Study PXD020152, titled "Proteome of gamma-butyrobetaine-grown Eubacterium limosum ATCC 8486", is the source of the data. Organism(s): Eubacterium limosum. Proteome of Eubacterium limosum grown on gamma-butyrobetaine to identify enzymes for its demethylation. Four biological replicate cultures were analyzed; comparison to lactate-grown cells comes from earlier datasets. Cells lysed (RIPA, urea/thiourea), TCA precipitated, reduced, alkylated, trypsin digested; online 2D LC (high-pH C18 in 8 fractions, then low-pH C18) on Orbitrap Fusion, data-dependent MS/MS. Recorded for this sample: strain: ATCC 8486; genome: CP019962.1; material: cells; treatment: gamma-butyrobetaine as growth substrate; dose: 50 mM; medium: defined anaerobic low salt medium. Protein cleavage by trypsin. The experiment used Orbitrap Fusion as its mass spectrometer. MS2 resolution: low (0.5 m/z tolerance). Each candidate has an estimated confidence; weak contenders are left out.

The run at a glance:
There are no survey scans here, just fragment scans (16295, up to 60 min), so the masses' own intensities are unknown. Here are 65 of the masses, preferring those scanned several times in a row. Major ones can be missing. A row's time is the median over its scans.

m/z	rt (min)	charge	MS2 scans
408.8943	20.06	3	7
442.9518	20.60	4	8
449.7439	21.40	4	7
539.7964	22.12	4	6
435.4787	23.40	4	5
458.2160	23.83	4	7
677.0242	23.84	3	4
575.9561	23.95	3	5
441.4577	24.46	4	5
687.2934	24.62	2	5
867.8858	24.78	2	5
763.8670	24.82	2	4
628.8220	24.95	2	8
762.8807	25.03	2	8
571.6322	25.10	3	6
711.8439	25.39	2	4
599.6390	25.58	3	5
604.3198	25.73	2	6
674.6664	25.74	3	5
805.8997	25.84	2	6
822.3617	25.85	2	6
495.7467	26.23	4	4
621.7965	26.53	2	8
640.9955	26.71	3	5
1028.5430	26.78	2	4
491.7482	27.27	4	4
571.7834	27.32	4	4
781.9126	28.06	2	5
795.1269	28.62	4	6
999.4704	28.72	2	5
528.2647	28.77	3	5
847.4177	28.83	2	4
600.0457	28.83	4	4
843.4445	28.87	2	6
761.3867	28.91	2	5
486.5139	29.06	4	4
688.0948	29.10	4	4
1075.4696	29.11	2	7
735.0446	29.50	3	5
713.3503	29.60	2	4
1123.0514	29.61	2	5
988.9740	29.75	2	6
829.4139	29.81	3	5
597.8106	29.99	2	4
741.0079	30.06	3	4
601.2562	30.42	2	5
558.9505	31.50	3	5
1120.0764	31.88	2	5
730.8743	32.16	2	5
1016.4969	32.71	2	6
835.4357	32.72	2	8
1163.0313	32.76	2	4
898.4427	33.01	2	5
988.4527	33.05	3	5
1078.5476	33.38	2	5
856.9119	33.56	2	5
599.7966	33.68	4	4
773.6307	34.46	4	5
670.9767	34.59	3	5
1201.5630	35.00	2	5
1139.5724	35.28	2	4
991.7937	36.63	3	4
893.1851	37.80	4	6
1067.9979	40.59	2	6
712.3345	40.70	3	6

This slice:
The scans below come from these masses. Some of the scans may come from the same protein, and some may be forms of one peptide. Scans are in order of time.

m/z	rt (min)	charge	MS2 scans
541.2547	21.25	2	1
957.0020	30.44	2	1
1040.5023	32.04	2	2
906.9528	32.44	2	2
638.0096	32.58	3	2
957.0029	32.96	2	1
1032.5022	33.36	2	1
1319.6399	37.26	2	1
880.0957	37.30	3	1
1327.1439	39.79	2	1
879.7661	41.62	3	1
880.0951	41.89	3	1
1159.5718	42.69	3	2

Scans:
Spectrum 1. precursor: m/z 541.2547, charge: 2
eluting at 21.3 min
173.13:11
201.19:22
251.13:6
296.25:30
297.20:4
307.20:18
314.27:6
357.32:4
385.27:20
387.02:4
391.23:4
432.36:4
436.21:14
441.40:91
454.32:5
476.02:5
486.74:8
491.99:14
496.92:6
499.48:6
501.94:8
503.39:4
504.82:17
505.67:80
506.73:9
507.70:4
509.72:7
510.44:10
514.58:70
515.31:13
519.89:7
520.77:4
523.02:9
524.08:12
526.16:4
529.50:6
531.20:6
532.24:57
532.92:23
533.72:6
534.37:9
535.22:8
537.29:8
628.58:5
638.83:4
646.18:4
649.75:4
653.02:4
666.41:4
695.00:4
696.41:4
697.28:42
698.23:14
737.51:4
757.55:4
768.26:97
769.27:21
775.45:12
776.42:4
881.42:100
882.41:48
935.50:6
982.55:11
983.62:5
Peak assignments: y7 = 881.42, y6 = 768.26, y7(2+) = 441.40, precursor-18(2+) = 532.24, y7+i = 882.41, y5 = 697.28, b3-18 = 296.25, b2 = 201.19, y6+i = 769.27, b4 = 385.27, y2 = 307.20, y3 = 436.21, y8(2+) = 491.99, y5+i = 698.23, b7 = 775.45, y8 = 982.55, a2 = 173.13, y4 = 537.29, b3 = 314.27, b8 = 935.50, y8+i = 983.62, b7+i = 776.42, a4 = 357.32
Putative peptide: VTLAC[+57.0215]TEC[+57.0215]K (99%)
From: Large ribosomal subunit protein bL33 (rpmG, A0AAC9QTU7)

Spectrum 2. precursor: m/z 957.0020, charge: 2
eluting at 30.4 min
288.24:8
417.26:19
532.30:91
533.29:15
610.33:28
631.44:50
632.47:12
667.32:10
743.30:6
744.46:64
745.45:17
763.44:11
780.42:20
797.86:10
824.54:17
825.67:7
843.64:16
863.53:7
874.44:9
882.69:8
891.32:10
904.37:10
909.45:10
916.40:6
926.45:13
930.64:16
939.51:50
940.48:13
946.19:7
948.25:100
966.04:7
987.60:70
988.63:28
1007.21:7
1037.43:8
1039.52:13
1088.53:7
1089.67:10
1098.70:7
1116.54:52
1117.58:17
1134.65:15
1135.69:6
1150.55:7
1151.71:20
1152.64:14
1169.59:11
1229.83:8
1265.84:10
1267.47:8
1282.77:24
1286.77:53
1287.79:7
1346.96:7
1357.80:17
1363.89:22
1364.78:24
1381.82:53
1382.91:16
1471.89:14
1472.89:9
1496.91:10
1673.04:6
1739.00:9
Peak assignments: precursor-18(2+) = 948.25, y4 = 532.30, y9 = 987.60, y6 = 744.46, b14 = 1381.82, y12 = 1286.77, y10 = 1116.54, y5 = 631.44, y9+i = 988.63, b6-17 = 610.33, b13 = 1282.77, b14-17 = 1364.78, b12-18 = 1151.71, b8-17 = 780.42, y3 = 417.26, y10+i = 1117.58, y6+i = 745.45, y13 = 1357.80, y8 = 930.64, y7 = 843.64, b14+i = 1382.91, y4+i = 533.29, y14 = 1471.89, b9 = 926.45, y5+i = 632.47, b12 = 1169.59, b9-17 = 909.45, b7-17 = 667.32, b15 = 1496.91, y14+i = 1472.89, b17 = 1739.00, y2 = 288.24, y11 = 1229.83, y12+i = 1287.79, y10-18 = 1098.70
Putative peptide: QIAENAGLEGSVIVN[+0.9840]ELR (98%)
From: Chaperonin GroEL (groEL, A0AAC9W3R0)

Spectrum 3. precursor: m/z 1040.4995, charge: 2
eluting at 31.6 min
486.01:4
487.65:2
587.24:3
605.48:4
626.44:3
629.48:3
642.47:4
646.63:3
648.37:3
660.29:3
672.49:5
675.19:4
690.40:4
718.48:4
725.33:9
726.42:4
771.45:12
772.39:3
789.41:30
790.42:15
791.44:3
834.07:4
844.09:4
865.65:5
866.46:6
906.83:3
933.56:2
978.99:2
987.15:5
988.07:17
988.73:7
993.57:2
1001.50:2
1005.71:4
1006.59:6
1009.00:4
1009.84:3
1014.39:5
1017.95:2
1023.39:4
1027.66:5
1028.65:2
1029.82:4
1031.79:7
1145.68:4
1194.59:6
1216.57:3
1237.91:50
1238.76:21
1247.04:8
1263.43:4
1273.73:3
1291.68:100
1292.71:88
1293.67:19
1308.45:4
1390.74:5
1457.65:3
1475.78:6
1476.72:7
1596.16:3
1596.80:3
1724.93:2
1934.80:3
Peak assignments: y13 = 1291.68, y13+i = 1292.71, b8 = 789.41, b8+i = 790.42, b8-18 = 771.45, b16+i = 1476.72, b16 = 1475.78, y9-17 = 1006.59, y12 = 1194.59, y7 = 865.65, y14 = 1390.74, b7 = 690.40, y6 = 718.48, y5 = 605.48, y13-18 = 1273.73, y5-18 = 587.24, b16-18 = 1457.65
Putative peptide: AGVEEGM[+15.9949]VPGGGSAFIETLDK (90%)
From: Chaperonin GroEL (groEL, A0AAC9W3R0)

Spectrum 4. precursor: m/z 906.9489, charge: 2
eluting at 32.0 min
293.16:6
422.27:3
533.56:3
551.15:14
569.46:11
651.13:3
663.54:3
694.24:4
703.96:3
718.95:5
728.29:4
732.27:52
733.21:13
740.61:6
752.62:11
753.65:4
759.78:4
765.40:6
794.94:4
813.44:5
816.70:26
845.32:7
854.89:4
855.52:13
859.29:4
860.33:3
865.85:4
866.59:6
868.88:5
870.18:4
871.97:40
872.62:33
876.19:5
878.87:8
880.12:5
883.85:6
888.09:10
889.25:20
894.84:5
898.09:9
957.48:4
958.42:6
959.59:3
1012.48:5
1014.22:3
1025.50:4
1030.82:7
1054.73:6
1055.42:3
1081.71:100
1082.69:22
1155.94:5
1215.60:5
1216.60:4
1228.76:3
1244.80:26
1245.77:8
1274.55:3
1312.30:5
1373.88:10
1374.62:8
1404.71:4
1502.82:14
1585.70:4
Peak assignments: b9 = 1081.71, y5 = 732.27, b10 = 1244.80, b13(2+) = 816.70, b9+i = 1082.69, b12 = 1502.82, y4-18 = 551.15, y5+i = 733.21, b7 = 855.52, y4 = 569.46, b11 = 1373.88, precursor-18(2+) = 898.09, b10+i = 1245.77, y6 = 845.32, y7 = 958.42, y2-18 = 293.16, y9 = 1215.60, y12 = 1585.70, y9+i = 1216.60, y3-18 = 422.27, y7+i = 959.59
Putative peptide: NIIKEEQLIYEEEY (99%)
From: Nucleotidyltransferase (B2M23_16495, A0AAC9W4K9)

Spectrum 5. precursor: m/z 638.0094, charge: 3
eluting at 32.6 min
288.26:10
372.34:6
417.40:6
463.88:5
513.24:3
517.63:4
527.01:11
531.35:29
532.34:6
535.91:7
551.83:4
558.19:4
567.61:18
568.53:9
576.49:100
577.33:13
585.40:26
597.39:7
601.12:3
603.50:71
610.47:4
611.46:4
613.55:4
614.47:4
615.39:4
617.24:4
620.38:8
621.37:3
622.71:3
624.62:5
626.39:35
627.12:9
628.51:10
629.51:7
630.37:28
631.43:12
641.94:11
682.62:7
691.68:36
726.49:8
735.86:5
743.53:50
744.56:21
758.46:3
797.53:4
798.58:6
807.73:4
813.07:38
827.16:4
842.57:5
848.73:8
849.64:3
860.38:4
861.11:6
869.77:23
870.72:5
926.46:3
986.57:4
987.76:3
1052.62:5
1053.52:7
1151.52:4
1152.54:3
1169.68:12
Relative to scan 2, the neutral mass is about 0.98 Da lighter. Shared peaks include that scan's b9, b12, y2 and y3.
Peak assignments: b12-18(2+) = 576.49, y6 = 743.53, b16(2+) = 813.07, b14(2+) = 691.68, y4 = 531.35, y5 = 630.37, b12(2+) = 585.40, b17(2+) = 869.77, y6+i = 744.56, y5+i = 631.43, b12 = 1169.68, b11-18(2+) = 527.01, b13(2+) = 641.94, y2 = 288.26, y6-17 = 726.49, b11-17 = 1053.52, b11(2+) = 535.91, y3 = 417.40, y4+i = 532.34, y6(2+) = 372.34, y14(2+) = 735.86, y7 = 842.57, b9(2+) = 463.88, b8 = 797.53, y9 = 986.57, b9 = 926.46
Putative peptide: QIAENAGLEGSVIVNELR (99%)
From: Chaperonin GroEL (groEL, A0AAC9W3R0)

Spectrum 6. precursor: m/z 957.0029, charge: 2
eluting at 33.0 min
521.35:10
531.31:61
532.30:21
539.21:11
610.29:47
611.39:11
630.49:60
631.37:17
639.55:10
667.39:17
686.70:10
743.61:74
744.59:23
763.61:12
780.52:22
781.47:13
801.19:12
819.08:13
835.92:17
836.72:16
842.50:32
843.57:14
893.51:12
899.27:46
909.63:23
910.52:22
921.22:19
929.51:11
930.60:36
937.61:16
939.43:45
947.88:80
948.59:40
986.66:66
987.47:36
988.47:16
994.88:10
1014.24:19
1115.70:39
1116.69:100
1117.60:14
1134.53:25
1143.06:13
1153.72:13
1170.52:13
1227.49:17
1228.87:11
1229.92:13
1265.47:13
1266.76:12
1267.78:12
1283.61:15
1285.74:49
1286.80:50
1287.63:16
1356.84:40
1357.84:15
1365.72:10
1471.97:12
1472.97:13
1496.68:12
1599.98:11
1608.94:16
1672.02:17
Relative to scan 5, the neutral mass is about 0.98 Da heavier. Shared peaks include scan 5's y4, y5, y6, y7 and y9.
Peak assignments: precursor-18(2+) = 947.88, y6 = 743.61, y9 = 986.66, y4 = 531.31, y5 = 630.49, y12 = 1285.74, b6-18 = 610.29, y13 = 1356.84, y10 = 1115.70, y9+i = 987.47, y7 = 842.50, y6+i = 744.59, b8-18 = 780.52, y4+i = 532.30, y5+i = 631.37, y16 = 1672.02, b7-18 = 667.39, b16-17 = 1608.94, b13 = 1283.61, y13+i = 1357.84, y7+i = 843.57, b12 = 1170.52, b12-17 = 1153.72, y14+i = 1472.97, y15(2+) = 801.19, y14 = 1471.97, y12-18 = 1267.78, b13-17 = 1266.76, y8 = 929.51, y11 = 1228.87, b14-17 = 1365.72
Putative peptide: QIAEN[+0.9840]AGLEGSVIVNELR (75%); else Q[+0.9840]IAENAGLEGSVIVNELR (15%)
The doubt is over which residue is modified.
From: Chaperonin GroEL (groEL, A0AAC9W3R0)

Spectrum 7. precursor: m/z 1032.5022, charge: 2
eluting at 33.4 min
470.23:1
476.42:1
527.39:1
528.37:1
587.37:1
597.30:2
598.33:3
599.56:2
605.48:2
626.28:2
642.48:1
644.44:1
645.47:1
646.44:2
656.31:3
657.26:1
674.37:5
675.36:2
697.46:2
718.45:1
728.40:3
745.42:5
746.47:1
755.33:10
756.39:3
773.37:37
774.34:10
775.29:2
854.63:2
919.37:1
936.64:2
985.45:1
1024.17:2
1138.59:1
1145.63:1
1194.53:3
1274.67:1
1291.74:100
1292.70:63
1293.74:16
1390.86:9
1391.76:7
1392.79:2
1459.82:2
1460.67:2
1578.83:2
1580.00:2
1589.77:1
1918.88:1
Relative to scan 3, the neutral mass is about 15.99 Da lighter. Recurring here: scan 3's y6, y12, y13 and y14. Moved by the same mass: scan 3's b7 to 674.37, b8 to 773.37.
Peak assignments: y13 = 1291.74, y13+i = 1292.70, b8 = 773.37, b8+i = 774.34, b8-18 = 755.33, y14 = 1390.86, y14+i = 1391.76, b7 = 674.37, a8 = 745.42, b8-18+i = 756.39, b7-18 = 656.31, y12 = 1194.53, b7+i = 675.36, b7-18+i = 657.26, y6 = 718.45
Putative peptide: AGVEEGMVPGGGSAFIETLDK (99%)
From: Chaperonin GroEL (groEL, A0AAC9W3R0)

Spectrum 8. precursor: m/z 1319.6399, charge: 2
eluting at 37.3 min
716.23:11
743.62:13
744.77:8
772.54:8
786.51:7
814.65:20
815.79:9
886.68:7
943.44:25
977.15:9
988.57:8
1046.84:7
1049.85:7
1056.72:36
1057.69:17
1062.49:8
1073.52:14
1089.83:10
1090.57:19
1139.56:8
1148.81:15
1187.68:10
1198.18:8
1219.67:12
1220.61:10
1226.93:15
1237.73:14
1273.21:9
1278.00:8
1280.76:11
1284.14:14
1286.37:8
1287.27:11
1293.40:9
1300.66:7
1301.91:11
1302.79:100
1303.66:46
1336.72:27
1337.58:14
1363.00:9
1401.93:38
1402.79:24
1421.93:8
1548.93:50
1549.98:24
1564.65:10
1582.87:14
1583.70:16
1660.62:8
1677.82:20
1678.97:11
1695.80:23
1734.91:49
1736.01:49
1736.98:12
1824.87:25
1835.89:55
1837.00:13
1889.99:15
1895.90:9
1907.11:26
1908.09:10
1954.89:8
Peak assignments: y12 = 1302.79, y17 = 1835.89, y14 = 1548.93, y16 = 1734.91, y16+i = 1736.01, y12+i = 1303.66, y13 = 1401.93, y10 = 1056.72, b14 = 1336.72, y18 = 1907.11, b11-18 or y9 = 943.44, b18 = 1824.87, y13+i = 1402.79, y14+i = 1549.98, b17 = 1695.80, y15 or b17-18 = 1677.82, y8 = 814.65, b12 = 1090.57, y10+i = 1057.69, b16+i = 1583.70, y22(2+) = 1148.81, y24(2+) = 1226.93, y18-17 = 1889.99, b14+i = 1337.58, b12-17 = 1073.52, b13 = 1237.73, b16 = 1582.87, y17+i = 1837.00, y7 = 743.62, b13-18 = 1219.67, b16-18 = 1564.65, y18+i = 1908.09, y11 = 1187.68, b19 = 1895.90, y8+i = 815.79, y23(2+) = 1198.18, y7+i = 744.77, a12 = 1062.49, b10-18 = 886.68, y20(2+) = 1046.84, b9-17 = 786.51
Putative peptide: DAGVGFNAATGEFVN[+0.9840]MIEAGIIDPTK (98%)
From: Chaperonin GroEL (groEL, A0AAC9W3R0)

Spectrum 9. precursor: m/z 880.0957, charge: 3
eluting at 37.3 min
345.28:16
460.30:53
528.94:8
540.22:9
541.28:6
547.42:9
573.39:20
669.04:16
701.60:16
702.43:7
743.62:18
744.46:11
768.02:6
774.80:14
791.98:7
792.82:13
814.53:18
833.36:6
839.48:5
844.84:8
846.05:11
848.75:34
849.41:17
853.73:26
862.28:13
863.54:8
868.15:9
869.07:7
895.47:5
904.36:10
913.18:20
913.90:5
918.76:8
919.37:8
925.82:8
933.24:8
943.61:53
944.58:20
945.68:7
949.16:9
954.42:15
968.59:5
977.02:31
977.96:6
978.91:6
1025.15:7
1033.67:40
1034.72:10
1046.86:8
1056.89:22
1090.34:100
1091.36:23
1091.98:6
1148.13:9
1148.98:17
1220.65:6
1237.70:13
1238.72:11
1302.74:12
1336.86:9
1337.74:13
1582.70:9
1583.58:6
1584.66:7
Same neutral mass as scan 8, in a different charge state and at about the same time. Recurring here: that scan's b16, y7, y8, y12, y20(2+) and y22(2+).
Peak assignments: b22(2+) = 1090.34, y4 = 460.30, y9 = 943.61, b21(2+) = 1033.67, b17(2+) = 848.75, b20(2+) = 977.02, y9+i = 944.58, y5 = 573.39, b18(2+) = 913.18, y8 = 814.53, y7 = 743.62, y22(2+) = 1148.98, y13(2+) = 701.60, y3 = 345.28, b14(2+) = 669.04, y18(2+) = 954.42, y14(2+) = 774.80, b13 or b25-18(2+) = 1237.70, y12 = 1302.74, b10 or b18-18(2+) = 904.36, b16 = 1582.70, b6 = 547.42, y16(2+) = 868.15, y10(2+) = 528.94, y20(2+) = 1046.86, y17(2+) = 918.76, b16(2+) = 791.98, b16+i = 1583.58, b13-17 = 1220.65
Putative peptide: DAGVGFNAATGEFVN[+0.9840]MIEAGIIDPTK (95%)
From: Chaperonin GroEL (groEL, A0AAC9W3R0)

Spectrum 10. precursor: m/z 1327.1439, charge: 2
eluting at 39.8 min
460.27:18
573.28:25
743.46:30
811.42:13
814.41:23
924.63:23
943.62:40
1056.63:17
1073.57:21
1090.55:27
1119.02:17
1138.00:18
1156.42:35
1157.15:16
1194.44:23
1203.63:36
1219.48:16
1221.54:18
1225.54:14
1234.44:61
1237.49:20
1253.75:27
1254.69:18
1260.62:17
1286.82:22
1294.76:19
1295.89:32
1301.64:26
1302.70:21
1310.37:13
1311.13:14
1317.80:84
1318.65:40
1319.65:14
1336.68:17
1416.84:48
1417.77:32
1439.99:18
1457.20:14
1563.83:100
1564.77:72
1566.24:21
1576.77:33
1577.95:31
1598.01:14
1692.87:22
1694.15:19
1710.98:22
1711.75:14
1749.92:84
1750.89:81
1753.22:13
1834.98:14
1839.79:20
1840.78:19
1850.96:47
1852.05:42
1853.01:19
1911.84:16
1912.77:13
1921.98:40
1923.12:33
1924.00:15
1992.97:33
Against scan 9, this peptide measures about 15.01 Da heavier. The peaks in common include that scan's y4, y5, y7, y8 and y9. Shifted by that mass, divided by the ion's charge: scan 9's y12 to 1317.80, y22(2+) to 1156.42.
Peak assignments: y14 = 1563.83, y12 = 1317.80, y16 = 1749.92, y16+i = 1750.89, y14+i = 1564.77, y24(2+) = 1234.44, y13 = 1416.84, y17 = 1850.96, y17+i = 1852.05, y9 = 943.62, y18 = 1921.98, y11 = 1203.63, y22(2+) = 1156.42, y18+i = 1923.12, y19 = 1992.97, y13+i = 1417.77, y7 = 743.46, b12 = 1090.55, y5 = 573.28, y8 = 814.41, y15 = 1692.87, b12-17 = 1073.57, b18 = 1839.79, b13 = 1237.49, b18+i = 1840.78, y4 = 460.27, y25-18(2+) = 1260.62, y10 = 1056.63, b14 = 1336.68, b13-18 = 1219.48
Putative peptide: DAGVGFNAATGEFVNM[+15.9949]IEAGIIDPTK (99%)
From: Chaperonin GroEL (groEL, A0AAC9W3R0)

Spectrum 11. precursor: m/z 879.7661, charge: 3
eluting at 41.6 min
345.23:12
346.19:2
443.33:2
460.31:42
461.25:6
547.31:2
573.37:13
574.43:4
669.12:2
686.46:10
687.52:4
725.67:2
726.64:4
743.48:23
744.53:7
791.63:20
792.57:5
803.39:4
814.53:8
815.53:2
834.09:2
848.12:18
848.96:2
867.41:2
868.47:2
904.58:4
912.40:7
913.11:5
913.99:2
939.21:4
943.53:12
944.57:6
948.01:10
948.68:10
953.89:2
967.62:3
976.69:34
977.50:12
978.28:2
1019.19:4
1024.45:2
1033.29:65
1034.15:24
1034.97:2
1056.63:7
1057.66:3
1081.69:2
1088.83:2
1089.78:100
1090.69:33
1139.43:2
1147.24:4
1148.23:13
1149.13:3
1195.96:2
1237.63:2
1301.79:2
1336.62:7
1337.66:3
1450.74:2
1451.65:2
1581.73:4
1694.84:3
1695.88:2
Relative to scan 8, the neutral mass is about 0.99 Da lighter. The peaks in common include scan 8's b13, b14, y7, y8 and y10.
Peak assignments: b22(2+) = 1089.78, b21(2+) = 1033.29, y4 = 460.31, b20(2+) = 976.69, y7 = 743.48, b16(2+) = 791.63, b17(2+) = 848.12, y22(2+) = 1148.23, y5 = 573.37, y9 = 943.53, y3 = 345.23, b19(2+) = 948.01, y6 = 686.46, y8 = 814.53, y7+i = 744.53, b18(2+) = 912.40, b14 = 1336.62, y10 = 1056.63, y4+i = 461.25, b9 = 803.39, b10 = 904.58, b16 = 1581.73, y6+i = 687.52, y5+i = 574.43, b23(2+) = 1147.24, y10+i = 1057.66, b14+i = 1337.66, b20-18(2+) = 967.62, b17 = 1694.84, y8+i = 815.53, b15+i = 1451.65, y12 = 1301.79, b15 = 1450.74, b17+i = 1695.88, b6 = 547.31, b13 = 1237.63
Putative peptide: DAGVGFNAATGEFVNMIEAGIIDPTK (99%)
From: Chaperonin GroEL (groEL, A0AAC9W3R0)

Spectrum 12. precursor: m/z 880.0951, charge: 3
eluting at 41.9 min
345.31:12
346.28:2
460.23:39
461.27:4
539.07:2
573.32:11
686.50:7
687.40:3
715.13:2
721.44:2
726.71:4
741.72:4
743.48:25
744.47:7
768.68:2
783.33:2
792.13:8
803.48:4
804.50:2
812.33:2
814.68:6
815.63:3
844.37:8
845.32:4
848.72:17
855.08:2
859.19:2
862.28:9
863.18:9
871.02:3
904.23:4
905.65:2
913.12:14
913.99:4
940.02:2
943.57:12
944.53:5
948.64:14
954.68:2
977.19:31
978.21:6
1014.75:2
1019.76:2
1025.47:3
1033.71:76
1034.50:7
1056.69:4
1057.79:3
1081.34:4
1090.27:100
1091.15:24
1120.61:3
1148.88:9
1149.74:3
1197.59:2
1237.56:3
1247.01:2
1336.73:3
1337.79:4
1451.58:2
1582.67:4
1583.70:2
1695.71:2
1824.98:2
Same neutral mass as scan 8, at another charge, but 5 min later. A modification may sit on another residue here, which would move the fragments between the two sites. The peaks in common include scan 8's b16, b17, b18, y7, y10 and y22(2+).
Peak assignments: b22(2+) = 1090.27, b21(2+) = 1033.71, y4 = 460.23, b20(2+) = 977.19, y7 = 743.48, b17(2+) = 848.72, b19(2+) = 948.64, b18(2+) = 913.12, y9 = 943.57, y3 = 345.31, y5 = 573.32, y22(2+) = 1148.88, b16(2+) = 792.13, y6 = 686.50, y7+i = 744.47, y4+i = 461.27, b14 = 1337.79, b16 = 1582.67, y10 = 1056.69, y6+i = 687.40, y10+i = 1057.79, b17 = 1695.71, b15 = 1451.58, b16+i = 1583.70, b18 = 1824.98
Putative peptide: DAGVGFN[+0.9840]AATGEFVNMIEAGIIDPTK (50%); else DAGVGFNAATGEFVN[+0.9840]MIEAGIIDPTK (35%)
The doubt is over which residue is modified.
From: Chaperonin GroEL (groEL, A0AAC9W3R0)

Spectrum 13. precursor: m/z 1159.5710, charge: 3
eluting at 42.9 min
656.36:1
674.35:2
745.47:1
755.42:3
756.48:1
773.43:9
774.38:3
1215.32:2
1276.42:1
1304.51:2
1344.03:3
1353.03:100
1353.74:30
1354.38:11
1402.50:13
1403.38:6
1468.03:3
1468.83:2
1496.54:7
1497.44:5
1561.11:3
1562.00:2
Peak assignments: y26(2+) = 1353.03, y27(2+) = 1402.50, b8 = 773.43, y29(2+) = 1496.54, y28(2+) = 1468.03, y30(2+) = 1561.11, b8-18 = 755.42, b7 = 674.35, b8-18+i = 756.48
Putative peptide: AGVEEGMVPGGGSAFIETLDKVDALIETLEGDEK (60%); else something else (40%)
From: Chaperonin GroEL (groEL, A0AAC9W3R0), if the peptide is right

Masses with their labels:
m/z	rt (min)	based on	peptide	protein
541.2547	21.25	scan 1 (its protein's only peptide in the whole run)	VTLAC[+57.0215]TEC[+57.0215]K	rpmG (rests on one peptide)
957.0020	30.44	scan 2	QIAENAGLEGSVIVN[+0.9840]ELR	groEL
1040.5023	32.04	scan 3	AGVEEGM[+15.9949]VPGGGSAFIETLDK	groEL
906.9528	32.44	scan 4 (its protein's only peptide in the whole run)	NIIKEEQLIYEEEY	Nucleotidyltransferase (A0AAC9W4K9) (rests on one peptide)
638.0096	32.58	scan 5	QIAENAGLEGSVIVNELR	groEL
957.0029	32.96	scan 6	QIAEN[+0.9840]AGLEGSVIVNELR (site uncertain)	groEL
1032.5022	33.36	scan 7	AGVEEGMVPGGGSAFIETLDK	groEL
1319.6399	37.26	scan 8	DAGVGFNAATGEFVN[+0.9840]MIEAGIIDPTK	groEL
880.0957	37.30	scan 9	DAGVGFNAATGEFVN[+0.9840]MIEAGIIDPTK	groEL
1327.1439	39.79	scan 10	DAGVGFNAATGEFVNM[+15.9949]IEAGIIDPTK	groEL
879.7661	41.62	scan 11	DAGVGFNAATGEFVNMIEAGIIDPTK	groEL
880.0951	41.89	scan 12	DAGVGFN[+0.9840]AATGEFVNMIEAGIIDPTK (site uncertain)	groEL
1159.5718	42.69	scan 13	AGVEEGMVPGGGSAFIETLDKVDALIETLEGDEK (uncertain)	groEL, if the peptide is right

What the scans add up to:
- Scans 2, 3, 5, 6, 7, 8, 9, 10, 11 and 12: 3 peptides of Chaperonin GroEL (groEL, A0AAC9W3R0). These scans cover residues 403-423, 452-469 and 472-497 of its 542 residues. Scan 13 may belong here too.